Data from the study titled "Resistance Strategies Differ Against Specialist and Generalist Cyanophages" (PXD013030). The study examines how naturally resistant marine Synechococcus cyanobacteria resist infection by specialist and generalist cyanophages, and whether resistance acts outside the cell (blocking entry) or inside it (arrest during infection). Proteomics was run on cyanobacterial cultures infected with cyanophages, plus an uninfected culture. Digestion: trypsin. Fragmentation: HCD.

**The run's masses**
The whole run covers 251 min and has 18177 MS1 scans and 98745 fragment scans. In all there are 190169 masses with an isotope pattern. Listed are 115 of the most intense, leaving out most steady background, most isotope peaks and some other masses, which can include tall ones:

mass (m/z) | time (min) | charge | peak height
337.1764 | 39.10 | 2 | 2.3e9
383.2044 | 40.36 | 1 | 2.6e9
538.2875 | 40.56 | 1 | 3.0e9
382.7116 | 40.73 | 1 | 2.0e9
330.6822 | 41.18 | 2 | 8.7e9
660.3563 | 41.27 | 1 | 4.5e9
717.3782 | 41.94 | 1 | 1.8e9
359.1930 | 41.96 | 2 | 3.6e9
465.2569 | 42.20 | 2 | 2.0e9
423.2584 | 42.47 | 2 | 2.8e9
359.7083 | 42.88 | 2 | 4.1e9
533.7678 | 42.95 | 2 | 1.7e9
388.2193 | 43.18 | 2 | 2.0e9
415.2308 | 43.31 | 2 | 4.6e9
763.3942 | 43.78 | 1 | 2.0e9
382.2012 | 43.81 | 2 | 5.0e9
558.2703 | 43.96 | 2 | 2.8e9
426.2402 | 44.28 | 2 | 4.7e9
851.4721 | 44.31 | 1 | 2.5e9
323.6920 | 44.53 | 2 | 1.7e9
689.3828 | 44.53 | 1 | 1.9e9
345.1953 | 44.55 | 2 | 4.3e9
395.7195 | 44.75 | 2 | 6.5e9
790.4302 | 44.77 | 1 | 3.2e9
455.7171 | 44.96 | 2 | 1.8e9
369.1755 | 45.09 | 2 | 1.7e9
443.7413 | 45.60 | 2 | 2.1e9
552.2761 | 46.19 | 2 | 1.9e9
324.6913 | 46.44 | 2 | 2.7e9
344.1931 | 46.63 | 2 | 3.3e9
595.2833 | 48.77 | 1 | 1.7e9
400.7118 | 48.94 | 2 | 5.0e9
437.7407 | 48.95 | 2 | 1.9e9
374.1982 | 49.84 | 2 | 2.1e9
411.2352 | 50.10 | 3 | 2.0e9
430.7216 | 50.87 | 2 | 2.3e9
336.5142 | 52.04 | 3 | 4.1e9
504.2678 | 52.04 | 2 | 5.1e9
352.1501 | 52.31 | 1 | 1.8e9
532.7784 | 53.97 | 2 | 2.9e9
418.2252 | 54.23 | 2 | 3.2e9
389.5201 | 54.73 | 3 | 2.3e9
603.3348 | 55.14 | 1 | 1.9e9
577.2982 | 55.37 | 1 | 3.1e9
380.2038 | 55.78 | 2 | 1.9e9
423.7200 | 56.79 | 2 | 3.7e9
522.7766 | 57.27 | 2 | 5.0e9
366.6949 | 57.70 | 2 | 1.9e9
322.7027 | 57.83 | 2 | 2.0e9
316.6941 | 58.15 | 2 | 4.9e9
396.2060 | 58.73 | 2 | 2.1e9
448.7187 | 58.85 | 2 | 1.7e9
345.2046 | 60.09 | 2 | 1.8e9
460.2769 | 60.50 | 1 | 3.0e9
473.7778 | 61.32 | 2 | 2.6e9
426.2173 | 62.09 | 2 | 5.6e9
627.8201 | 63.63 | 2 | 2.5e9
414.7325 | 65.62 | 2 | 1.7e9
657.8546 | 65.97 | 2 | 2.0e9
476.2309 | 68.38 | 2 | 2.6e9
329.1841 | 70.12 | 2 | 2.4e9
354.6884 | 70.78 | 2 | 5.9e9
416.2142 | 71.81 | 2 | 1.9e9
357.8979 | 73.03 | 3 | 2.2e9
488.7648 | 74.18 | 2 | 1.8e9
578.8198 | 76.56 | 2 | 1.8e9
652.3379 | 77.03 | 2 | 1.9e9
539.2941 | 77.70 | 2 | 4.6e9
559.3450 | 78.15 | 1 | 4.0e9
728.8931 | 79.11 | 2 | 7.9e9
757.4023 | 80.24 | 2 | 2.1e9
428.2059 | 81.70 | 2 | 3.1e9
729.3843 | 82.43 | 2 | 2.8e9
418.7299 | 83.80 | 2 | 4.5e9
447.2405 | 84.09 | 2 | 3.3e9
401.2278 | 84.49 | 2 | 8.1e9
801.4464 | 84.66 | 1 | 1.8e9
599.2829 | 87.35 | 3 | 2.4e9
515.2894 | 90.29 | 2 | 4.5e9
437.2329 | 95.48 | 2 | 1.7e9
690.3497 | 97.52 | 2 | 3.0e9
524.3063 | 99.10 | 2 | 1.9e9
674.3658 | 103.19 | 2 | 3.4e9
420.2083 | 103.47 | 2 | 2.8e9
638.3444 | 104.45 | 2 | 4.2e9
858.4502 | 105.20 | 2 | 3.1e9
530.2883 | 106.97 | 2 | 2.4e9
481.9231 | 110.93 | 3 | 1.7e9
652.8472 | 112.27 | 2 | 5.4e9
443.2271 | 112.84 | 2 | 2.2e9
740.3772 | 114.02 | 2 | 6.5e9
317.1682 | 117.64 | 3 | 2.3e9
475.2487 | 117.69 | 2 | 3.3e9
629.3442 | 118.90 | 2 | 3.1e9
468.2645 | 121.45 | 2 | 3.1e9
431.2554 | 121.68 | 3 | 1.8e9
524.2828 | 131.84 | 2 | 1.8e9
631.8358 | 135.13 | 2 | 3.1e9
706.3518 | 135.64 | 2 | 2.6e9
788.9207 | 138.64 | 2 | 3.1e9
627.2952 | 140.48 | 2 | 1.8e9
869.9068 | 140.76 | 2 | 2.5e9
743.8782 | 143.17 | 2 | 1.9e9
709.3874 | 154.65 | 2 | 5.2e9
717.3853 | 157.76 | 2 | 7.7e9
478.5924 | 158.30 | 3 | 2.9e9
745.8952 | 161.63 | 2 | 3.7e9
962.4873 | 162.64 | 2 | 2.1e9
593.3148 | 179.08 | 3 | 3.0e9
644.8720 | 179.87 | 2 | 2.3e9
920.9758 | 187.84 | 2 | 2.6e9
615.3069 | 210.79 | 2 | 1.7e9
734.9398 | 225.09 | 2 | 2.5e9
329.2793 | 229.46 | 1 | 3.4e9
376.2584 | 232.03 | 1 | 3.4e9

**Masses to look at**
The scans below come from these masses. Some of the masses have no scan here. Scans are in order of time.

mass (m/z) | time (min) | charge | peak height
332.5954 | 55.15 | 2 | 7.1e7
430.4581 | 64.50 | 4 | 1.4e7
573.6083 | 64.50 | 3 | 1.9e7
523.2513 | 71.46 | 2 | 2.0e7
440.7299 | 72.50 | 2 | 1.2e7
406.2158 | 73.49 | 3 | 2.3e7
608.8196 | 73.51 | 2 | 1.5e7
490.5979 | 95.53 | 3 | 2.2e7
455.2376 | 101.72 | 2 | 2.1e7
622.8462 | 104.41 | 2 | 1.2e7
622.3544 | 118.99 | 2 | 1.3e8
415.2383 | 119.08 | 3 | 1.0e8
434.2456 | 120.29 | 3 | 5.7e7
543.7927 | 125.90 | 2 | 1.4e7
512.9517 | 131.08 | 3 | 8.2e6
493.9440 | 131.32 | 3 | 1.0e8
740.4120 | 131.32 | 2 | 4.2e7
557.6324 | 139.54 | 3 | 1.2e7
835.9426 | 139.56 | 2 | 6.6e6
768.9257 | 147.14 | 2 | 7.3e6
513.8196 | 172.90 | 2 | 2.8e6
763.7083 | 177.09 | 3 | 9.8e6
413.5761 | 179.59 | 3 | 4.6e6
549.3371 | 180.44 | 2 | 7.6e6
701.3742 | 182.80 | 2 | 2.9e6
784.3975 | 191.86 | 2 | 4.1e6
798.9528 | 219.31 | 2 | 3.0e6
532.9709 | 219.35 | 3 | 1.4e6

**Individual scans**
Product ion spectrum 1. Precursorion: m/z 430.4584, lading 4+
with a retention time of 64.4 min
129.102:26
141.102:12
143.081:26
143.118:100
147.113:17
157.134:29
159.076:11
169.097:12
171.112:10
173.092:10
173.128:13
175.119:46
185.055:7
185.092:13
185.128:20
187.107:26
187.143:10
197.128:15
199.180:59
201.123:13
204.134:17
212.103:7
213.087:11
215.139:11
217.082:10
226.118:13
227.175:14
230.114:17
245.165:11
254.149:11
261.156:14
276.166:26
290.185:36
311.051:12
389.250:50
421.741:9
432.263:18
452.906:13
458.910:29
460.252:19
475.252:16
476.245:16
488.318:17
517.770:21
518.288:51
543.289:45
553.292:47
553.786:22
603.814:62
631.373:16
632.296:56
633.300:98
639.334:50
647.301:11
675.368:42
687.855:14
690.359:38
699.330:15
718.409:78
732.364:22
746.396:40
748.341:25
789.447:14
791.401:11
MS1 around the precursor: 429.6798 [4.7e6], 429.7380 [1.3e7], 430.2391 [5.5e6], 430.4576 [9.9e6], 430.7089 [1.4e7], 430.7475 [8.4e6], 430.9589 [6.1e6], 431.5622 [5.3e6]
Fragment matches:
| m/z | ion |
|---|---|
| 175.119 | y1 |
| 432.263 | y3 |
| 458.910 | y12+++ |
| 517.770 | y8++ |
| 553.292 | y9++ |
| 603.814 | y10++ |
| 639.334 | y11++ |
| 687.855 | y12++ |
| 699.330 | b13-H2O++ |
| 791.401 | y6 |
Peptide candidates: {"NDDPATASRPFDKER": "99%"}

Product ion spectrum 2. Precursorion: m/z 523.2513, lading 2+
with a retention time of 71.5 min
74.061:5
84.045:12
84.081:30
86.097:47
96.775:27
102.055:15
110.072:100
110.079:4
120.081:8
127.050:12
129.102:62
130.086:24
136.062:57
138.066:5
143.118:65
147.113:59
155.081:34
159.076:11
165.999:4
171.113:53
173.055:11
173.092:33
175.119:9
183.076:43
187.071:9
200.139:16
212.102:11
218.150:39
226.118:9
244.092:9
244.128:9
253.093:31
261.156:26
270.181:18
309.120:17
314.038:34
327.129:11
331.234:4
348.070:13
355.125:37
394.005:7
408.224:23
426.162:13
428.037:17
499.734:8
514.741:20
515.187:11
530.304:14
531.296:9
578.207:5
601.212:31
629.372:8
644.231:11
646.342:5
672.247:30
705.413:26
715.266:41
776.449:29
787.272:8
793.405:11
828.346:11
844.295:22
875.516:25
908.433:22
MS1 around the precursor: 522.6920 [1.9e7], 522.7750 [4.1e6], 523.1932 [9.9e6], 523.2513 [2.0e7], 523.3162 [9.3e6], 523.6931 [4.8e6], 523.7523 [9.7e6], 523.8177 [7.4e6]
Fragment matches:
| m/z | ion |
|---|---|
| 84.045 | immonium E-H2O |
| 84.081 | immonium K-NH3 |
| 86.097 | immonium L/I |
| 102.055 | immonium E |
| 110.072 | immonium H |
| 120.081 | immonium F |
| 129.102 | y1-H2O |
| 130.086 | y1-NH3 |
| 147.113 | y1 |
| 200.139 | y2-H2O |
| 218.150 | y2 |
| 253.093 | b2 |
| 331.234 | y3 |
| 514.741 | precursor-NH3++ |
| 515.187 | b4 |
| 644.231 | b5 |
| 646.342 | y6 |
| 715.266 | b6 |
| 793.405 | y7 |
| 828.346 | b7 |
| 908.433 | y8 |
Peptide candidates: {"HDFDEAIAK": "99%"}

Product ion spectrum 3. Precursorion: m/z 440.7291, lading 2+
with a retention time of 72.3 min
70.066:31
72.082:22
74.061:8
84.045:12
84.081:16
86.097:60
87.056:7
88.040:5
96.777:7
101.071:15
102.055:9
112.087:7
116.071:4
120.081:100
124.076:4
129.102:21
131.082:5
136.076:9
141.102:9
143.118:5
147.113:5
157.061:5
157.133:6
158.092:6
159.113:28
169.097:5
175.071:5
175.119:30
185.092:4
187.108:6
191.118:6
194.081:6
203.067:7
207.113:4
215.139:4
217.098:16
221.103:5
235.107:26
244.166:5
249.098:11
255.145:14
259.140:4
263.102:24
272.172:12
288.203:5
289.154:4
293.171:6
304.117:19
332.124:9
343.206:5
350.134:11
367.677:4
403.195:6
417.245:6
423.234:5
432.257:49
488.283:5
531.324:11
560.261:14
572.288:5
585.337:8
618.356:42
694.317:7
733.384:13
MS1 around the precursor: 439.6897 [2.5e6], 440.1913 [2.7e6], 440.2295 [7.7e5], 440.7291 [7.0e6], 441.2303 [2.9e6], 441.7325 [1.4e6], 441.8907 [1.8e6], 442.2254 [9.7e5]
Fragment matches:
| m/z | ion |
|---|---|
| 72.082 | immonium V |
| 74.061 | immonium T |
| 88.040 | immonium D |
| 112.087 | immonium R-NH3 |
| 120.081 | immonium F |
| 158.092 | y1-NH3 |
| 159.113 | int(SV-CO) |
| 169.097 | int(SV-H2O) |
| 175.071 | int(DS-CO) |
| 175.119 | y1 |
| 187.108 | int(SV) |
| 203.067 | int(DS) |
| 235.107 | a2 |
| 259.140 | y2-NH3 |
| 263.102 | b2 |
| 332.124 | b3-H2O |
| 350.134 | b3 |
| 432.257 | y4 |
| 531.324 | y5 |
| 618.356 | y6 |
| 733.384 | y7 |
Peptide candidates: {"FDSVGVTR": "99%"}

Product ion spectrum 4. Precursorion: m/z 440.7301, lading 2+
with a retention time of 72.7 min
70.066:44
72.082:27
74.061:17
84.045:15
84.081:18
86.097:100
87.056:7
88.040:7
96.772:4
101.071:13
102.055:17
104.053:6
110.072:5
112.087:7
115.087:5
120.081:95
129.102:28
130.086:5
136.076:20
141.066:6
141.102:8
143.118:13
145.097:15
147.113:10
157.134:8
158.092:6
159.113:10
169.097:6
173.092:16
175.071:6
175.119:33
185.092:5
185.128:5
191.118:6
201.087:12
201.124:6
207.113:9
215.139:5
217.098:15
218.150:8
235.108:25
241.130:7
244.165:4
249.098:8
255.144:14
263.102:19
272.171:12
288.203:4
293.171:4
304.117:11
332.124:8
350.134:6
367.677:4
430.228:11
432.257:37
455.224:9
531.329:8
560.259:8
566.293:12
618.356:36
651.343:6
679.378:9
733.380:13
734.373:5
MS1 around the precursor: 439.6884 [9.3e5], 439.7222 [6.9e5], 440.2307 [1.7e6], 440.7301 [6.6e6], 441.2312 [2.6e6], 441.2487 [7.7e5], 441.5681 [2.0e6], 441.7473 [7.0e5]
Same precursor as scan 3 and at about the same time. The peaks in common include scan 3's b2, b3, y1, y4, y5, y6 and y7.
Fragment matches:
| m/z | ion |
|---|---|
| 72.082 | immonium V |
| 74.061 | immonium T |
| 88.040 | immonium D |
| 112.087 | immonium R-NH3 |
| 120.081 | immonium F |
| 158.092 | y1-NH3 |
| 175.119 | y1 |
| 235.108 | a2 |
| 263.102 | b2 |
| 332.124 | b3-H2O |
| 350.134 | b3 |
| 432.257 | y4 |
| 531.329 | y5 |
| 618.356 | y6 |
| 733.380 | y7 |
Peptide candidates: {"FDSVGVTR": "99%"}

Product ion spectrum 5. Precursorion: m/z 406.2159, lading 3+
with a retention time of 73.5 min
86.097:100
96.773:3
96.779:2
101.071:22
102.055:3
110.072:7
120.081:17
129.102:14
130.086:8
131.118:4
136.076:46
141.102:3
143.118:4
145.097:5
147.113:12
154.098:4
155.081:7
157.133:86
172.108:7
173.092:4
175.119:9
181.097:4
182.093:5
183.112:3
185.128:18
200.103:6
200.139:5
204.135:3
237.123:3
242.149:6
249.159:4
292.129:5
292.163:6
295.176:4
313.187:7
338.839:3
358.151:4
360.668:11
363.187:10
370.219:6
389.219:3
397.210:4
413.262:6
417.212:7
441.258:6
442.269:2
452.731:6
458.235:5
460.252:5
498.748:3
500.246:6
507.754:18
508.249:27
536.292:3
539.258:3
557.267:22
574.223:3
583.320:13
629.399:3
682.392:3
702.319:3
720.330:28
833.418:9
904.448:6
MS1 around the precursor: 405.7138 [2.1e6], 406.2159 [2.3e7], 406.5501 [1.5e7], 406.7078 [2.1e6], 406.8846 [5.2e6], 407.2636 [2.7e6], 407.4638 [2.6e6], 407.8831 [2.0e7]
Fragment matches:
| m/z | ion |
|---|---|
| 86.097 | immonium L/I |
| 101.071 | immonium Q |
| 102.055 | immonium E |
| 110.072 | immonium H |
| 129.102 | y1-H2O |
| 130.086 | y1-NH3 |
| 136.076 | immonium Y |
| 147.113 | y1 |
| 157.133 | a2 |
| 172.108 | int(QA-CO) |
| 173.092 | y3-H2O++ |
| 185.128 | b2 |
| 200.103 | int(QA) |
| 242.149 | int(LQ) |
| 295.176 | b3-H2O |
| 313.187 | b3 |
| 358.151 | int(YGH) |
| 360.668 | y6++ |
| 363.187 | y3 |
| 417.212 | y7++ |
| 452.731 | y8++ |
| 500.246 | y4 |
| 507.754 | y9-H2O++ |
| 508.249 | y9-NH3++ |
| 539.258 | y5-H2O |
| 557.267 | y5 |
| 702.319 | y6-H2O |
| 720.330 | y6 |
| 833.418 | y7 |
| 904.448 | y8 |
Peptide candidates: {"ALQALYGHSEK": "99%"}

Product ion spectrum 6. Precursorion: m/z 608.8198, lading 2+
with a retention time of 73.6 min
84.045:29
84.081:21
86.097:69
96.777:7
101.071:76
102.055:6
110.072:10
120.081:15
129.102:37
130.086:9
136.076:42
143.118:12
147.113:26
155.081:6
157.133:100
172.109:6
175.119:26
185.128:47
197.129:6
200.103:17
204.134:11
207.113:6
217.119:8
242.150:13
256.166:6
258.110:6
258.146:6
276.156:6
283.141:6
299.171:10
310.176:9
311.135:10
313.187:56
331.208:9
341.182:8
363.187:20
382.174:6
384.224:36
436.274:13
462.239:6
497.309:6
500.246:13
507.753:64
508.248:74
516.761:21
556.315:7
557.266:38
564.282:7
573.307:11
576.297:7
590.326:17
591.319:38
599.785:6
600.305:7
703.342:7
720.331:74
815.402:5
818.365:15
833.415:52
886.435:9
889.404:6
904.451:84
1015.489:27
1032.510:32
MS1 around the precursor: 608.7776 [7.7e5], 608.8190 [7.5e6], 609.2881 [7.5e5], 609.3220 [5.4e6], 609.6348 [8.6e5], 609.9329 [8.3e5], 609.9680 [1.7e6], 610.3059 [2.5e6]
Same neutral mass as scan 5, at another charge and at about the same time. Recurring here: that scan's b3, y1, y3, y4, y5, y6, y7 and y8.
Fragment matches:
| m/z | ion |
|---|---|
| 84.045 | immonium E-H2O |
| 84.081 | immonium K-NH3 |
| 86.097 | immonium L/I |
| 101.071 | immonium Q |
| 102.055 | immonium E |
| 110.072 | immonium H |
| 129.102 | y1-H2O |
| 130.086 | y1-NH3 |
| 136.076 | immonium Y |
| 147.113 | y1 |
| 157.133 | a2 |
| 172.109 | int(QA-CO) |
| 185.128 | b2 |
| 200.103 | int(QA) |
| 242.150 | int(LQ) |
| 258.146 | y2-H2O |
| 276.156 | y2 |
| 313.187 | b3 |
| 363.187 | y3 |
| 384.224 | b4 |
| 462.239 | b9-H2O++ |
| 497.309 | b5 |
| 500.246 | y4 |
| 507.753 | y9-H2O++ |
| 508.248 | y9-NH3++ |
| 516.761 | y9++ |
| 557.266 | y5 |
| 600.305 | precursor-NH3++ |
| 720.331 | y6 |
| 815.402 | y7-H2O |
| 833.415 | y7 |
| 886.435 | y8-H2O |
| 904.451 | y8 |
| 1015.489 | y9-NH3 |
| 1032.510 | y9 |
Peptide candidates: {"ALQALYGHSEK": "99%"}

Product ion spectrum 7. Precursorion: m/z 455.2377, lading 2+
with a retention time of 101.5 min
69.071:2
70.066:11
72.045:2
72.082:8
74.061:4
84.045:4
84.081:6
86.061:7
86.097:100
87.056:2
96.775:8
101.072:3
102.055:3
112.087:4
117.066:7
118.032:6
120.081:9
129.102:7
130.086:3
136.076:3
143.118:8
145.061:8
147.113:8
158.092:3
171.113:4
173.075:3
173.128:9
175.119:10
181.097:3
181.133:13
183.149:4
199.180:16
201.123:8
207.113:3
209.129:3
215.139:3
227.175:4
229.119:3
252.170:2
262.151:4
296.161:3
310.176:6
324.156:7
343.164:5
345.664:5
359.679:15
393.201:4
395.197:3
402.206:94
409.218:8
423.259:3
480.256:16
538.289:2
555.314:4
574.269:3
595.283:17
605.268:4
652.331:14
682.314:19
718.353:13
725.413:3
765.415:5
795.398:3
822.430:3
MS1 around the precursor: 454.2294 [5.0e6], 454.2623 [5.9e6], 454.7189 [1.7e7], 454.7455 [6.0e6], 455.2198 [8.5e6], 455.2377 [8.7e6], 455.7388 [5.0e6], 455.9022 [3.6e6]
Fragment matches:
| m/z | ion |
|---|---|
| 84.081 | immonium K-NH3 |
| 86.097 | immonium L/I |
| 87.056 | immonium N |
| 117.066 | a2 |
| 129.102 | y1-H2O |
| 130.086 | y1-NH3 |
| 136.076 | immonium Y |
| 145.061 | b2 |
| 147.113 | y1 |
| 310.176 | y2 |
| 343.164 | int(LND) |
| 423.259 | y3 |
| 538.289 | y4 |
| 652.331 | y5 |
| 765.415 | y6 |
| 822.430 | y7 |
Peptide candidates: {"SGLNDLYK": "98%"}

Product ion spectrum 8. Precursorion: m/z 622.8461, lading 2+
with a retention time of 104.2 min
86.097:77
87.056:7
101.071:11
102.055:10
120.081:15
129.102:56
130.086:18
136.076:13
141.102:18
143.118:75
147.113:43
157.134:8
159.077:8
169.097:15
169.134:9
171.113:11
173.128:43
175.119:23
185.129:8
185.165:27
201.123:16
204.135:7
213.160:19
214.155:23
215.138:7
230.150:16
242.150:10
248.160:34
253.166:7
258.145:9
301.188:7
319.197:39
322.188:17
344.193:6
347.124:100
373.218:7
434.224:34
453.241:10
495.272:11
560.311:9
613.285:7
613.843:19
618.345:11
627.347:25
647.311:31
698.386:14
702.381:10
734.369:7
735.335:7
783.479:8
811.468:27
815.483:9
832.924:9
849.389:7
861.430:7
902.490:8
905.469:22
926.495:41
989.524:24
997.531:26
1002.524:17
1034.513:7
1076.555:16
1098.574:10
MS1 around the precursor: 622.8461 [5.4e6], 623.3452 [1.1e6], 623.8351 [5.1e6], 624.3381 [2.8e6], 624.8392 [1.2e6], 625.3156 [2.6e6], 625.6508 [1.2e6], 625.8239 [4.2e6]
Fragment matches:
| m/z | ion |
|---|---|
| 86.097 | immonium L/I |
| 102.055 | immonium E |
| 129.102 | y1-H2O |
| 130.086 | y1-NH3 |
| 147.113 | y1 |
| 230.150 | y2-H2O |
| 248.160 | y2 |
| 253.166 | b2-NH3 |
| 301.188 | y3-H2O |
| 319.197 | y3 |
| 434.224 | y4 |
| 613.843 | precursor-H2O++ |
| 618.345 | y6 |
| 627.347 | b5 |
| 698.386 | b6 |
| 811.468 | b7 |
| 926.495 | b8 |
| 997.531 | b9 |
| 1098.574 | b10 |
Peptide candidates: {"LRLEDAIN(+0.98)ATK": "80%", "LRIEDALN(+0.98)ATK": "15%"}

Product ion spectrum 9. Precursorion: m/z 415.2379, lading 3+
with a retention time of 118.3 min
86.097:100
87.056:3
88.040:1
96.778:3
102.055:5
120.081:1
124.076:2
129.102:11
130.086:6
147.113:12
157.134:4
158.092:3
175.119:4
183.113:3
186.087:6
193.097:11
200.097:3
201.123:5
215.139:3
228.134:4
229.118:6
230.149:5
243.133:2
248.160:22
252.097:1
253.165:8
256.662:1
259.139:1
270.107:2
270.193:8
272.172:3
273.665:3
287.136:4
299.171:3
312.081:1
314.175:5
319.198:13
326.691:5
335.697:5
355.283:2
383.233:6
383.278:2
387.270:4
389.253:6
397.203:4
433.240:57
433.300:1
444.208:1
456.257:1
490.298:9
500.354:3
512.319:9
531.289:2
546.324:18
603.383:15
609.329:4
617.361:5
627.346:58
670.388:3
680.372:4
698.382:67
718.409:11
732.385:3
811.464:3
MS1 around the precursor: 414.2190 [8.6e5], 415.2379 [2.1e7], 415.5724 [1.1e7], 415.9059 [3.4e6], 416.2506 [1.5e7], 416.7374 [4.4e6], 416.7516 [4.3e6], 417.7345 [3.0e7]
Fragment matches:
| m/z | ion |
|---|---|
| 86.097 | immonium L/I |
| 87.056 | immonium N |
| 88.040 | immonium D |
| 102.055 | immonium E |
| 129.102 | y1-H2O |
| 130.086 | y1-NH3 |
| 147.113 | y1 |
| 158.092 | int(NA-CO) |
| 186.087 | int(NA) |
| 215.139 | int(LE-CO) |
| 228.134 | int(IN) |
| 230.149 | y2-H2O |
| 243.133 | int(LE) |
| 248.160 | y2 |
| 253.165 | b2-NH3 |
| 256.662 | b4++ |
| 270.193 | b2 |
| 273.665 | y5++ |
| 287.136 | int(NAT) |
| 299.171 | int(AIN) |
| 314.175 | b5++ |
| 319.198 | y3 |
| 355.283 | a3 |
| 383.278 | b3 |
| 433.240 | y4 |
| 512.319 | b4 |
| 546.324 | y5 |
| 609.329 | b5-H2O |
| 617.361 | y6 |
| 627.346 | b5 |
| 670.388 | a6 |
| 680.372 | b6-H2O |
| 698.382 | b6 |
| 732.385 | y7 |
| 811.464 | b7 |
Peptide candidates: {"LRLEDAINATK": "90%", "LRIEDALNATK": "10%"}

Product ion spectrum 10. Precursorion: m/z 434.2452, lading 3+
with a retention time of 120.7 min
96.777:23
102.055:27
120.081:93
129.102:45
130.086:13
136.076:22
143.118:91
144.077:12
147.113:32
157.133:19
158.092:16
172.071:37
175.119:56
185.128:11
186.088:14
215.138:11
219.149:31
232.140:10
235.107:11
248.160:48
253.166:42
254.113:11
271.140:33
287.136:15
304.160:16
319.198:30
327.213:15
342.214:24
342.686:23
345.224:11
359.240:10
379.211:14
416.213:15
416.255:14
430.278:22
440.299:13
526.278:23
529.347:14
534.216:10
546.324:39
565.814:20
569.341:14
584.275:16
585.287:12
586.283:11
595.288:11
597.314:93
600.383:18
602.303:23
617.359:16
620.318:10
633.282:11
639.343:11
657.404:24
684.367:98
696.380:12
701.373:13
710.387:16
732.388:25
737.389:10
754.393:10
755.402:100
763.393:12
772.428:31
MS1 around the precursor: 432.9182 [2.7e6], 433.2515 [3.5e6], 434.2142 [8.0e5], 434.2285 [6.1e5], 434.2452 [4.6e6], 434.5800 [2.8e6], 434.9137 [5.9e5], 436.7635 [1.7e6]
Compared with scan 9, this peptide measures about 57.02 Da heavier. The peaks in common include that scan's y1, y2, y3, y5, y6 and y7. Moved by the same mass, divided by the ion's charge: scan 9's b2 to 327.213, b3 to 440.299, b4 to 569.341, b5 to 684.367, b5++ to 342.686.
Fragment matches:
| m/z | ion |
|---|---|
| 102.055 | immonium E |
| 129.102 | y1-H2O |
| 130.086 | y1-NH3 |
| 143.118 | a1 |
| 147.113 | y1 |
| 248.160 | y2 |
| 287.136 | int(NAT) |
| 319.198 | y3 |
| 327.213 | b2 |
| 342.686 | b5++ |
| 416.213 | y4-NH3 |
| 440.299 | b3 |
| 546.324 | y5 |
| 565.814 | y10++ |
| 569.341 | b4 |
| 617.359 | y6 |
| 684.367 | b5 |
| 732.388 | y7 |
| 737.389 | b6-H2O |
| 755.402 | b6 |
Peptide candidates: {"(+57.02)-LRLEDAINATK": "70%", "(+57.02)-LRIEDALNATK": "15%"}

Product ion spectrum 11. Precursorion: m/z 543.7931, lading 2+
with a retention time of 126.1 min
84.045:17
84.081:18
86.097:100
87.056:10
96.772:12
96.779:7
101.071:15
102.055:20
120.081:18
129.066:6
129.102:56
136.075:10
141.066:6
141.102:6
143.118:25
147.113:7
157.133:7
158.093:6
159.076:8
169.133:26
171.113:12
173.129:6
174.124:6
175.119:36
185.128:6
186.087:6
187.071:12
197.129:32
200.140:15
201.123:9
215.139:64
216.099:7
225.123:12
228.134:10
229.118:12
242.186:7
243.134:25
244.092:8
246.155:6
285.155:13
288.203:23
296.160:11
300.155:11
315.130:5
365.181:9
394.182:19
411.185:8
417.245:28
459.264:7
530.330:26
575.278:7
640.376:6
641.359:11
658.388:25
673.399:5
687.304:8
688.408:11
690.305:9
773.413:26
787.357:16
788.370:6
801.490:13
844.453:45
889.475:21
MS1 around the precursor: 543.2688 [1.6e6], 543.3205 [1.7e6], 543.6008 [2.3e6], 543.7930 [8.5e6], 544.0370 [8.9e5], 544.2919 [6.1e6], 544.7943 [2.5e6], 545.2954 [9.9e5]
Fragment matches:
| m/z | ion |
|---|---|
| 84.045 | immonium E-H2O |
| 86.097 | immonium L/I |
| 101.071 | immonium Q |
| 102.055 | a1 |
| 157.133 | int(LA-CO) |
| 158.093 | y1-NH3 |
| 159.076 | int(AD-CO) |
| 175.119 | y1 |
| 185.128 | int(LA) |
| 187.071 | int(AD) |
| 215.139 | a2 |
| 216.099 | int(DQ-CO) |
| 225.123 | b2-H2O |
| 243.134 | b2 |
| 244.092 | int(DQ) |
| 288.203 | y2 |
| 296.160 | b3-H2O |
| 300.155 | int(LAD) |
| 315.130 | int(ADQ) |
| 411.185 | b4-H2O |
| 417.245 | y3 |
| 530.330 | y4 |
| 640.376 | y5-H2O |
| 641.359 | y5-NH3 |
| 658.388 | y5 |
| 773.413 | y6 |
| 844.453 | y7 |
Peptide candidates: {"ELADQLELR": "99%"}

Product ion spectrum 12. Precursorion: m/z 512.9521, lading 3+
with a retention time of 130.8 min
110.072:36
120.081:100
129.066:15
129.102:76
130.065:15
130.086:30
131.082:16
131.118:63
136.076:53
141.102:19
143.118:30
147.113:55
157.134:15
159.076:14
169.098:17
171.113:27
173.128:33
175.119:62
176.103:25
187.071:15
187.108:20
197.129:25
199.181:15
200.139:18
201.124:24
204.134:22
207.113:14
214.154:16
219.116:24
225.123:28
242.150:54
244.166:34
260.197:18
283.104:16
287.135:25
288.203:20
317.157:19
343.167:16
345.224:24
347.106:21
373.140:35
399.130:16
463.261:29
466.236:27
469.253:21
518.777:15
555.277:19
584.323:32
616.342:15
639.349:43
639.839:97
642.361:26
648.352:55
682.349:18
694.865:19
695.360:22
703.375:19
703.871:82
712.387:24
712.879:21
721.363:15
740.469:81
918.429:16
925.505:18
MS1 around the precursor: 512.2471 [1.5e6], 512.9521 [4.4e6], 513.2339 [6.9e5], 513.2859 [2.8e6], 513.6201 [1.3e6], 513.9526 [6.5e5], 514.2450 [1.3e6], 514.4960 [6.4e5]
Fragment matches:
| m/z | ion |
|---|---|
| 110.072 | immonium H |
| 129.102 | y1-H2O |
| 130.086 | y1-NH3 |
| 147.113 | y1 |
| 214.154 | a2 |
| 225.123 | b2-NH3 |
| 242.150 | b2 |
| 260.197 | y2 |
| 463.261 | y7++ |
| 518.777 | y8-H2O++ |
| 584.323 | y9++ |
| 639.349 | y10-H2O++ |
| 639.839 | y10-NH3++ |
| 648.352 | y10++ |
| 703.375 | y11-H2O++ |
| 703.871 | y11-NH3++ |
| 712.387 | y11++ |
| 918.429 | b7-NH3 |
| 925.505 | y7 |
Peptide candidates: {"LQQLEH(+57.02)ELQTLK": "50%", "LQQLEHE(+57.02)LQTLK": "20%"}

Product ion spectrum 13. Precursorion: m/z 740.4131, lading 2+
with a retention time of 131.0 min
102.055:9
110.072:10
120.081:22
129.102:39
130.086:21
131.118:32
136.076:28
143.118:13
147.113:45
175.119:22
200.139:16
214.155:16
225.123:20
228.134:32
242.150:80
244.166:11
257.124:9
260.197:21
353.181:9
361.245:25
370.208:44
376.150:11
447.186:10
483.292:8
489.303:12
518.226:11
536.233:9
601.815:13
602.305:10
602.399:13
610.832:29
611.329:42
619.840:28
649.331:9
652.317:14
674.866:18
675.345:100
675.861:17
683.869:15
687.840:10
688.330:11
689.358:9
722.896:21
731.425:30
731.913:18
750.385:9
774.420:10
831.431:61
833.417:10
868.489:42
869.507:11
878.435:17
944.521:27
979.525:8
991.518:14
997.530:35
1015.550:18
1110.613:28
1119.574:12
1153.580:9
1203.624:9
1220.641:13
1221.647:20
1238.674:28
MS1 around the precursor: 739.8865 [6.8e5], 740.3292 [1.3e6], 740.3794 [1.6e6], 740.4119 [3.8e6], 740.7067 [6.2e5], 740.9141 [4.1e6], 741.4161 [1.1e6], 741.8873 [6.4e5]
Fragment matches:
| m/z | ion |
|---|---|
| 102.055 | immonium E |
| 110.072 | immonium H |
| 129.102 | y1-H2O |
| 130.086 | y1-NH3 |
| 147.113 | y1 |
| 214.155 | a2 |
| 225.123 | b2-NH3 |
| 242.150 | b2 |
| 257.124 | int(QQ) |
| 260.197 | y2 |
| 353.181 | b3-NH3 |
| 361.245 | y3 |
| 370.208 | b3 |
| 483.292 | b4 |
| 489.303 | y4 |
| 601.815 | b10-H2O++ |
| 602.305 | b10-NH3++ |
| 610.832 | y10-H2O++ |
| 611.329 | y10-NH3++ |
| 619.840 | y10++ |
| 674.866 | y11-H2O++ |
| 683.869 | y11++ |
| 731.425 | y6 |
| 868.489 | y7 |
| 878.435 | b7 |
| 979.525 | y8-H2O |
| 991.518 | b8 |
| 997.530 | y8 |
| 1110.613 | y9 |
| 1119.574 | b9 |
| 1221.647 | y10-NH3 |
| 1238.674 | y10 |
Peptide candidates: {"LQQLEHELQTLK": "99%"}
Apparently also in the isolation window: ETYAALGVPTGSASR [z=2] - y1 175.119, b5 536.233, y7 675.345, y9 831.431, y10 944.521, y11 1015.550

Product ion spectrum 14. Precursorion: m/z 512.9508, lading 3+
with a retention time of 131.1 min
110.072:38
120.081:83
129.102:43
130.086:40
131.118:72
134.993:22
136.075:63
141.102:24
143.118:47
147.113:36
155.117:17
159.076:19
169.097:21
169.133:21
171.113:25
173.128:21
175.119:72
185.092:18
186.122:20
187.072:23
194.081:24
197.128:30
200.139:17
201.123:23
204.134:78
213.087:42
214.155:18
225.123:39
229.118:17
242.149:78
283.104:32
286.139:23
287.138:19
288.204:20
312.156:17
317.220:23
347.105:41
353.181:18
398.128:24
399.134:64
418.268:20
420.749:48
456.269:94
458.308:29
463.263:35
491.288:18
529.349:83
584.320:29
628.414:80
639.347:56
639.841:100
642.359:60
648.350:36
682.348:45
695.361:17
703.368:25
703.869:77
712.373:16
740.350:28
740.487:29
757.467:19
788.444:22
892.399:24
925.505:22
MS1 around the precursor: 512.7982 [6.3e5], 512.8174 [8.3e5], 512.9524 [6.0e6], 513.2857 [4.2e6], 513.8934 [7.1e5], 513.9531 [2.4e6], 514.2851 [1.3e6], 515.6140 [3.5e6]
Fragment matches: none made
Peptide candidates: not identified

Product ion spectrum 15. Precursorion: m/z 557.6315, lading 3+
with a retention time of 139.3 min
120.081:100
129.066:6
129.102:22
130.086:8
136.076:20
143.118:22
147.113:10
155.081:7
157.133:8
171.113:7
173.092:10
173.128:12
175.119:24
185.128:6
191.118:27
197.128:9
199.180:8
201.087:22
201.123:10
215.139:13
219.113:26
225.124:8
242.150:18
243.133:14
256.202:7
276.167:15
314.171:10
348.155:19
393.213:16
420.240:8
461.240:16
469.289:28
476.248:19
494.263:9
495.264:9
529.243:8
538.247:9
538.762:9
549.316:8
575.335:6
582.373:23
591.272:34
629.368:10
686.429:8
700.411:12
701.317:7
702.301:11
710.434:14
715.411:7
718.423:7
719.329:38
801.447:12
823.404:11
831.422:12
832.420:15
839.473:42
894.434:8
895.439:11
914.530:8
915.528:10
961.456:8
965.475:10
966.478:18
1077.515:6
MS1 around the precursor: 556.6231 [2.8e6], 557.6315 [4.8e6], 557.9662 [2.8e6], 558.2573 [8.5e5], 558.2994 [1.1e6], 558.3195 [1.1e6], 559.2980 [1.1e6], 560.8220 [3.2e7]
Fragment matches:
| m/z | ion |
|---|---|
| 175.119 | y1 |
| 276.167 | y2 |
| 420.240 | b7++ |
| 469.289 | b4 |
| 476.248 | y4 |
| 582.373 | b5 |
| 591.272 | y5 |
| 701.317 | y6-H2O |
| 702.301 | y6-NH3 |
| 710.434 | b6 |
| 719.329 | y6 |
| 832.420 | y7 |
| 839.473 | b7 |
| 961.456 | y8 |
Peptide candidates: {"RQAILQELQDAETR": "99%"}

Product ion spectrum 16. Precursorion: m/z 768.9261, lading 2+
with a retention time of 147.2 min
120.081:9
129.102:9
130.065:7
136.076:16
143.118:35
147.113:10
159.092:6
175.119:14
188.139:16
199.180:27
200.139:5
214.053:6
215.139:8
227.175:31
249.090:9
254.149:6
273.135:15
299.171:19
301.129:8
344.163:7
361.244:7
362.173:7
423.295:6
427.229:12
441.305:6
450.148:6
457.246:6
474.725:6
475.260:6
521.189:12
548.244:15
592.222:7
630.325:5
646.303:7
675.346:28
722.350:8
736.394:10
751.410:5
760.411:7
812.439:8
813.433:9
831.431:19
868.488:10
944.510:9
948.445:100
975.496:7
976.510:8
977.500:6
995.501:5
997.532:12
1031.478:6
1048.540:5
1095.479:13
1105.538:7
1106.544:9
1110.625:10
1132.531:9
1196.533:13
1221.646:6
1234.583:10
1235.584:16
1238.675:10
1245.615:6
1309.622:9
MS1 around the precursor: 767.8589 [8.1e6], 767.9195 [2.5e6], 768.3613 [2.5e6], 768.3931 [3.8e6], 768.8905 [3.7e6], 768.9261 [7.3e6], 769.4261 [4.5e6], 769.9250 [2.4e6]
Relative to scan 13, this peptide measures about 57.03 Da heavier. Recurring here: that scan's y1, y3, y7, y8 and y10. Shifted by that mass: that scan's b2 to 299.171, b3 to 427.229, b8 to 1048.540.
Fragment matches:
| m/z | ion |
|---|---|
| 129.102 | y1-H2O |
| 143.118 | a1 |
| 147.113 | y1 |
| 299.171 | b2 |
| 361.244 | y3 |
| 427.229 | b3 |
| 630.325 | b10-H2O++ |
| 760.411 | precursor-NH3++ |
| 868.488 | y7 |
| 997.532 | y8 |
| 1048.540 | b8 |
| 1221.646 | y10-NH3 |
| 1238.675 | y10 |
Peptide candidates: {"(+57.02)-LQQLEHELQTLK": "60%"}

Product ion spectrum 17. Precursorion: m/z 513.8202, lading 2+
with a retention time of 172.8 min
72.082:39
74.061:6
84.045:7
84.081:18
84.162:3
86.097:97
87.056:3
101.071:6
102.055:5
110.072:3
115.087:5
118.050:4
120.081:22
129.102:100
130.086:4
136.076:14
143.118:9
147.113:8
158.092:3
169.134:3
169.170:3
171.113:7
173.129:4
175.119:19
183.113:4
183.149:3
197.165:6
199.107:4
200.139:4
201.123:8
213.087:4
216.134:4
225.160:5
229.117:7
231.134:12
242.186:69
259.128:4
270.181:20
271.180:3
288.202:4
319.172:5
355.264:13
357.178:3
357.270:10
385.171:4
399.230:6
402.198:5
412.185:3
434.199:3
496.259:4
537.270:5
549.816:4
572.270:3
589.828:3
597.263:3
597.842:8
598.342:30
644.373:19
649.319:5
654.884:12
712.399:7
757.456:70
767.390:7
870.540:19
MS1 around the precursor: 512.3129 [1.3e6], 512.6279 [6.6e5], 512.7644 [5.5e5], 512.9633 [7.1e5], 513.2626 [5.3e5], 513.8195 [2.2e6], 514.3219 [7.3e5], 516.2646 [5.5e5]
Fragment matches:
| m/z | ion |
|---|---|
| 72.082 | immonium V |
| 84.045 | immonium E-H2O |
| 86.097 | immonium L/I |
| 87.056 | immonium N |
| 102.055 | immonium E |
| 129.102 | a1 |
| 158.092 | y1-NH3 |
| 175.119 | y1 |
| 242.186 | a2 |
| 270.181 | b2 |
| 288.202 | y2 |
| 357.178 | int(LEN) |
| 644.373 | y5 |
| 757.456 | y6 |
| 870.540 | y7 |
Peptide candidates: {"(+57.02)-VLLENLLR": "85%"}

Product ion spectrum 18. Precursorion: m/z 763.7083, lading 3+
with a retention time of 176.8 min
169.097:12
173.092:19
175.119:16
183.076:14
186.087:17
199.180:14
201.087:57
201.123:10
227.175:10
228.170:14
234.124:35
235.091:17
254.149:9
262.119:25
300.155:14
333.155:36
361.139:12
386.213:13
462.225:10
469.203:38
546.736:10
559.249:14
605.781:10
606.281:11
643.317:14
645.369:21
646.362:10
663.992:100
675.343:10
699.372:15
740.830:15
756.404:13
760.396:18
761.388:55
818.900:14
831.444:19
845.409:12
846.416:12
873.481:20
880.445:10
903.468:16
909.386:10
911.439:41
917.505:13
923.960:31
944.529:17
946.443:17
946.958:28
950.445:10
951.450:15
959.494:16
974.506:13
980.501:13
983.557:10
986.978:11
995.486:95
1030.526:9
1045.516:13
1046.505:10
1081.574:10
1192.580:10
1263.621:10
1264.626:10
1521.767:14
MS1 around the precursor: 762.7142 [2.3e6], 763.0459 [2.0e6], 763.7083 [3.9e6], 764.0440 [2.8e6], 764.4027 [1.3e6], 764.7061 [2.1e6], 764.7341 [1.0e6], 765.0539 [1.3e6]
Fragment matches:
| m/z | ion |
|---|---|
| 173.092 | a2 |
| 175.119 | y1 |
| 183.076 | b2-H2O |
| 201.087 | b2 |
| 300.155 | b3 |
| 469.203 | int(PAGQD) |
| 645.369 | y6 |
| 663.992 | y19+++ |
| 760.396 | y7 |
| 761.388 | y14++ |
| 818.900 | y15++ |
| 873.481 | y8 |
| 911.439 | y17++ |
| 946.958 | y18++ |
| 986.978 | y19-NH3++ |
| 995.486 | y19++ |
| 1081.574 | y10 |
| 1521.767 | y14 |
Peptide candidates: {"EAVPAGQDPDLDHALDALAQSR": "99%"}

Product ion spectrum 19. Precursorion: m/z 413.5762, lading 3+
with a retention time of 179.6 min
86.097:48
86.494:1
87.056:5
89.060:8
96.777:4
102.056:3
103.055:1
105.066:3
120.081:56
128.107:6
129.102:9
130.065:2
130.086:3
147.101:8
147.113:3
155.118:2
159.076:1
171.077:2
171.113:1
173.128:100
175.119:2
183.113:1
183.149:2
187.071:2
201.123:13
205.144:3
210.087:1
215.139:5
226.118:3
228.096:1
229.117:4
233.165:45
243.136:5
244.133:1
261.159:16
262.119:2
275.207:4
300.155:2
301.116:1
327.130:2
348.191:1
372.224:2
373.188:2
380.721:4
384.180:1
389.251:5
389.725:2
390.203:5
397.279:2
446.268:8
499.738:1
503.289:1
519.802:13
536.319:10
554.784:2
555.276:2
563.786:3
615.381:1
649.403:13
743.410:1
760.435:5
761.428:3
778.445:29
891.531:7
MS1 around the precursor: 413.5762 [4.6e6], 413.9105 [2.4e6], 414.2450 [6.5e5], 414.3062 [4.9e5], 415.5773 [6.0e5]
Fragment matches:
| m/z | ion |
|---|---|
| 86.097 | immonium L/I |
| 87.056 | immonium N |
| 102.056 | immonium E |
| 120.081 | immonium F |
| 129.102 | y1-H2O |
| 130.086 | y1-NH3 |
| 147.113 | y1 |
| 173.128 | a2 |
| 183.113 | b2-H2O |
| 201.123 | b2 |
| 215.139 | int(LE-CO) |
| 233.165 | int(IF-CO) |
| 243.136 | int(LE) |
| 261.159 | int(IF) |
| 262.119 | int(FN) |
| 275.207 | y2 |
| 348.191 | b3 |
| 372.224 | y3-NH3 |
| 380.721 | y6-H2O++ |
| 389.251 | y3 |
| 389.725 | y6++ |
| 390.203 | int(FLE) |
| 446.268 | y7++ |
| 503.289 | int(IFLE) |
| 519.802 | y8++ |
| 536.319 | y4 |
| 649.403 | y5 |
| 760.435 | y6-H2O |
| 778.445 | y6 |
| 891.531 | y7 |
Peptide candidates: {"SIFLELFNKK": "99%"}

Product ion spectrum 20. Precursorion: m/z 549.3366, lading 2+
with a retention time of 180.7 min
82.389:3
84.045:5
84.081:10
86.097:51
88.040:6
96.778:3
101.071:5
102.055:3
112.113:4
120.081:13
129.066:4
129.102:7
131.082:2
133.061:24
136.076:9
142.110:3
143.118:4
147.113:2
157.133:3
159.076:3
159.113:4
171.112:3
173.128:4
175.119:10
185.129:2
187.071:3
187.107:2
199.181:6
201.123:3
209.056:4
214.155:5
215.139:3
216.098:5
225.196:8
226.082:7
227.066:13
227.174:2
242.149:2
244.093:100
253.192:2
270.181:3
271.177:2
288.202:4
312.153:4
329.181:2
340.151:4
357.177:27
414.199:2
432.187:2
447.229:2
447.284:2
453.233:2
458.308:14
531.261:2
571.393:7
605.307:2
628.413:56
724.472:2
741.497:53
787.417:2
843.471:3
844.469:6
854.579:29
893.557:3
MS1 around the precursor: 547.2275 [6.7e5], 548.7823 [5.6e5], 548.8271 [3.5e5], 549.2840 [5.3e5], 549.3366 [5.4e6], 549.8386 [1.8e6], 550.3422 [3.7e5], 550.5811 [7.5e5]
Fragment matches:
| m/z | ion |
|---|---|
| 84.045 | immonium Q-NH3 |
| 86.097 | immonium L/I |
| 88.040 | a1 |
| 101.071 | immonium Q |
| 143.118 | int(IG-CO) |
| 171.112 | int(IG) |
| 175.119 | y1 |
| 199.181 | int(II-CO) |
| 214.155 | int(QI-CO) |
| 216.098 | a2 |
| 226.082 | b2-H2O |
| 227.066 | b2-NH3 |
| 227.174 | int(II) |
| 242.149 | int(QI) |
| 244.093 | b2 |
| 271.177 | y2-NH3 |
| 288.202 | y2 |
| 329.181 | a3 |
| 340.151 | b3-NH3 |
| 357.177 | b3 |
| 453.233 | b4-NH3 |
| 458.308 | y4 |
| 571.393 | y5 |
| 628.413 | y6 |
| 724.472 | y7-NH3 |
| 741.497 | y7 |
| 854.579 | y8 |
Peptide candidates: {"DQIIGIGLLR": "99%"}

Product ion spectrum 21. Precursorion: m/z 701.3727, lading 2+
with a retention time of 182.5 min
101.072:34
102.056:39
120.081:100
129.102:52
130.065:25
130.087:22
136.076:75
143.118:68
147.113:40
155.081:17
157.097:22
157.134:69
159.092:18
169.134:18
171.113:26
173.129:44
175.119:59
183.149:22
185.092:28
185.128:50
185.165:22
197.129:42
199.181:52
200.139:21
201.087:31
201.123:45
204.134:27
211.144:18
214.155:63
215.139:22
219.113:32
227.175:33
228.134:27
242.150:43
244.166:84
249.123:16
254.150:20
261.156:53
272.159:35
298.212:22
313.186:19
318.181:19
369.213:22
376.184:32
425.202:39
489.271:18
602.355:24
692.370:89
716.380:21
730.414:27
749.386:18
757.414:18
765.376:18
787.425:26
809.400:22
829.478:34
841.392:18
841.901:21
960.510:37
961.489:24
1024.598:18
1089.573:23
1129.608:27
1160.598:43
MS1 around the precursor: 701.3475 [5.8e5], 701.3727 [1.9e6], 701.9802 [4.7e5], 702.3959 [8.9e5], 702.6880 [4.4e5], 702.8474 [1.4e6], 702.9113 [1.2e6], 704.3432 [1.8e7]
Fragment matches:
| m/z | ion |
|---|---|
| 101.072 | a1 |
| 102.056 | immonium E |
| 129.102 | y1-H2O |
| 130.087 | y1-NH3 |
| 147.113 | y1 |
| 204.134 | y2 |
| 214.155 | a2 |
| 242.150 | b2 |
| 261.156 | y3 |
| 313.186 | b3 |
| 376.184 | y4 |
| 425.202 | b4-NH3 |
| 489.271 | y5 |
| 602.355 | y6 |
| 692.370 | precursor-H2O++ |
| 730.414 | y7 |
| 829.478 | y8 |
| 960.510 | y9 |
| 1089.573 | y10 |
| 1160.598 | y11 |
Peptide candidates: {"QLAEMVQLIDGGK": "99%"}

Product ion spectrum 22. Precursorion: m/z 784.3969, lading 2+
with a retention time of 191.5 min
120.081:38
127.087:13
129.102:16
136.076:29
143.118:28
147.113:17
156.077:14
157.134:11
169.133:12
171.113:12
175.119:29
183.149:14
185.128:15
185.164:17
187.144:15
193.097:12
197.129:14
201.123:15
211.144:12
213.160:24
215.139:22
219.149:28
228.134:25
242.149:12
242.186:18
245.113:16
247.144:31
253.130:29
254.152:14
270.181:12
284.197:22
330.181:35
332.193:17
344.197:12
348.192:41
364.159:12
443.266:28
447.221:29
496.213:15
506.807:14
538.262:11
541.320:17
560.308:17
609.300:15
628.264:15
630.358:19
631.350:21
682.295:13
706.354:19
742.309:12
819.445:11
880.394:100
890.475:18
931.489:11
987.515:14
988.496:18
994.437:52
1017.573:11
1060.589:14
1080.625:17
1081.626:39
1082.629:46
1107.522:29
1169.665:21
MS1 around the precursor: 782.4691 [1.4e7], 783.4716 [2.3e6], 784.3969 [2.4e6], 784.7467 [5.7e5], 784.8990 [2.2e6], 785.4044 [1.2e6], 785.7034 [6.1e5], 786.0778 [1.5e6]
Fragment matches:
| m/z | ion |
|---|---|
| 120.081 | immonium F |
| 156.077 | y1 |
| 219.149 | a2 |
| 247.144 | b2 |
| 253.130 | y2 |
| 330.181 | b3-H2O |
| 348.192 | b3 |
| 364.159 | y3-NH3 |
| 443.266 | b4-H2O |
| 496.213 | y4 |
| 682.295 | y5 |
| 880.394 | y7 |
| 994.437 | y8 |
| 1107.522 | y9 |
Peptide candidates: {"VFTLLNPTWDQPH": "99%"}

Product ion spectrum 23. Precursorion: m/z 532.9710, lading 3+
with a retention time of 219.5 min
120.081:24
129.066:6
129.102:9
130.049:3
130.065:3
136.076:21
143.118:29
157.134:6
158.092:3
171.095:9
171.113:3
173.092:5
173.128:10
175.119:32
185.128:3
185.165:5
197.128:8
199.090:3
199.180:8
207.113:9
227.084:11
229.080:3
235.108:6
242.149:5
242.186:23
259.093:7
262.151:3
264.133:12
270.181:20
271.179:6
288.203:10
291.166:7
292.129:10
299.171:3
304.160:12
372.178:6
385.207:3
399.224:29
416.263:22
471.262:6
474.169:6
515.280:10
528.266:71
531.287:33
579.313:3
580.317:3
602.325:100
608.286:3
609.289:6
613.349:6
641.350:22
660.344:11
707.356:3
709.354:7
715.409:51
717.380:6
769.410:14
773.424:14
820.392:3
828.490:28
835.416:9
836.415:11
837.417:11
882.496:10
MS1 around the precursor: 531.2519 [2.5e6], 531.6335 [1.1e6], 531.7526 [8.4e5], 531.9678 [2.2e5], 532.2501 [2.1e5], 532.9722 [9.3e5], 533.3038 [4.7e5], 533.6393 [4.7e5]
Fragment matches:
| m/z | ion |
|---|---|
| 143.118 | a1 |
| 157.134 | int(LA-CO) |
| 158.092 | y1-NH3 |
| 171.113 | b1 |
| 175.119 | y1 |
| 185.128 | int(LA) |
| 242.149 | int(IQ) |
| 242.186 | a2 |
| 259.093 | int(EE) |
| 270.181 | b2 |
| 271.179 | y2-NH3 |
| 288.203 | y2 |
| 372.178 | int(EEI) |
| 399.224 | b3 |
| 416.263 | y3 |
| 528.266 | b4 |
| 531.287 | y4 |
| 602.325 | y5 |
| 641.350 | b5 |
| 715.409 | y6 |
| 769.410 | b6 |
| 828.490 | y7 |
| 882.496 | b7 |
Peptide candidates: {"(+57.02)-IVEEIQLLADQLR": "90%"}

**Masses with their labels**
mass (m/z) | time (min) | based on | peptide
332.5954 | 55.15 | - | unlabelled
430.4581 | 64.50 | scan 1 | NDDPATASRPFDKER
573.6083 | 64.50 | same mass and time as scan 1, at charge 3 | NDDPATASRPFDKER
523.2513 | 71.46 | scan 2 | HDFDEAIAK
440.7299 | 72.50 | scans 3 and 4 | FDSVGVTR
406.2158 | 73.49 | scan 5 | ALQALYGHSEK
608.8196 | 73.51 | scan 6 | ALQALYGHSEK
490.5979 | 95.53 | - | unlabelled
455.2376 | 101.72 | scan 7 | SGLNDLYK
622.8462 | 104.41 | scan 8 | LRLEDAIN(+0.98)ATK (I or L uncertain)
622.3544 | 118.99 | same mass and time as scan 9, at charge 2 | LRLEDAINATK
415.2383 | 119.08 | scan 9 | LRLEDAINATK
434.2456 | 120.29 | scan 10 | (+57.02)-LRLEDAINATK (I or L uncertain)
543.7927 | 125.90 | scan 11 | ELADQLELR
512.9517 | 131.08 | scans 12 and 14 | LQQLEH(+57.02)ELQTLK (uncertain)
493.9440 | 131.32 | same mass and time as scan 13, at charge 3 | LQQLEHELQTLK
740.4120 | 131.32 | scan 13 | LQQLEHELQTLK
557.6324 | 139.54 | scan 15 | RQAILQELQDAETR
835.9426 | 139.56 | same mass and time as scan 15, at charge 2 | RQAILQELQDAETR
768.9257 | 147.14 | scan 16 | (+57.02)-LQQLEHELQTLK (uncertain)
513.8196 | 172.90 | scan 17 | (+57.02)-VLLENLLR
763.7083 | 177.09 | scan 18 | EAVPAGQDPDLDHALDALAQSR
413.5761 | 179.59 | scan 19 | SIFLELFNKK
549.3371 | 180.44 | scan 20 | DQIIGIGLLR
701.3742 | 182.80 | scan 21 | QLAEMVQLIDGGK
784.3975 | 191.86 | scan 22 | VFTLLNPTWDQPH
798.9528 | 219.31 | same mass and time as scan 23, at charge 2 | (+57.02)-IVEEIQLLADQLR
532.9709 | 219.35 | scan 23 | (+57.02)-IVEEIQLLADQLR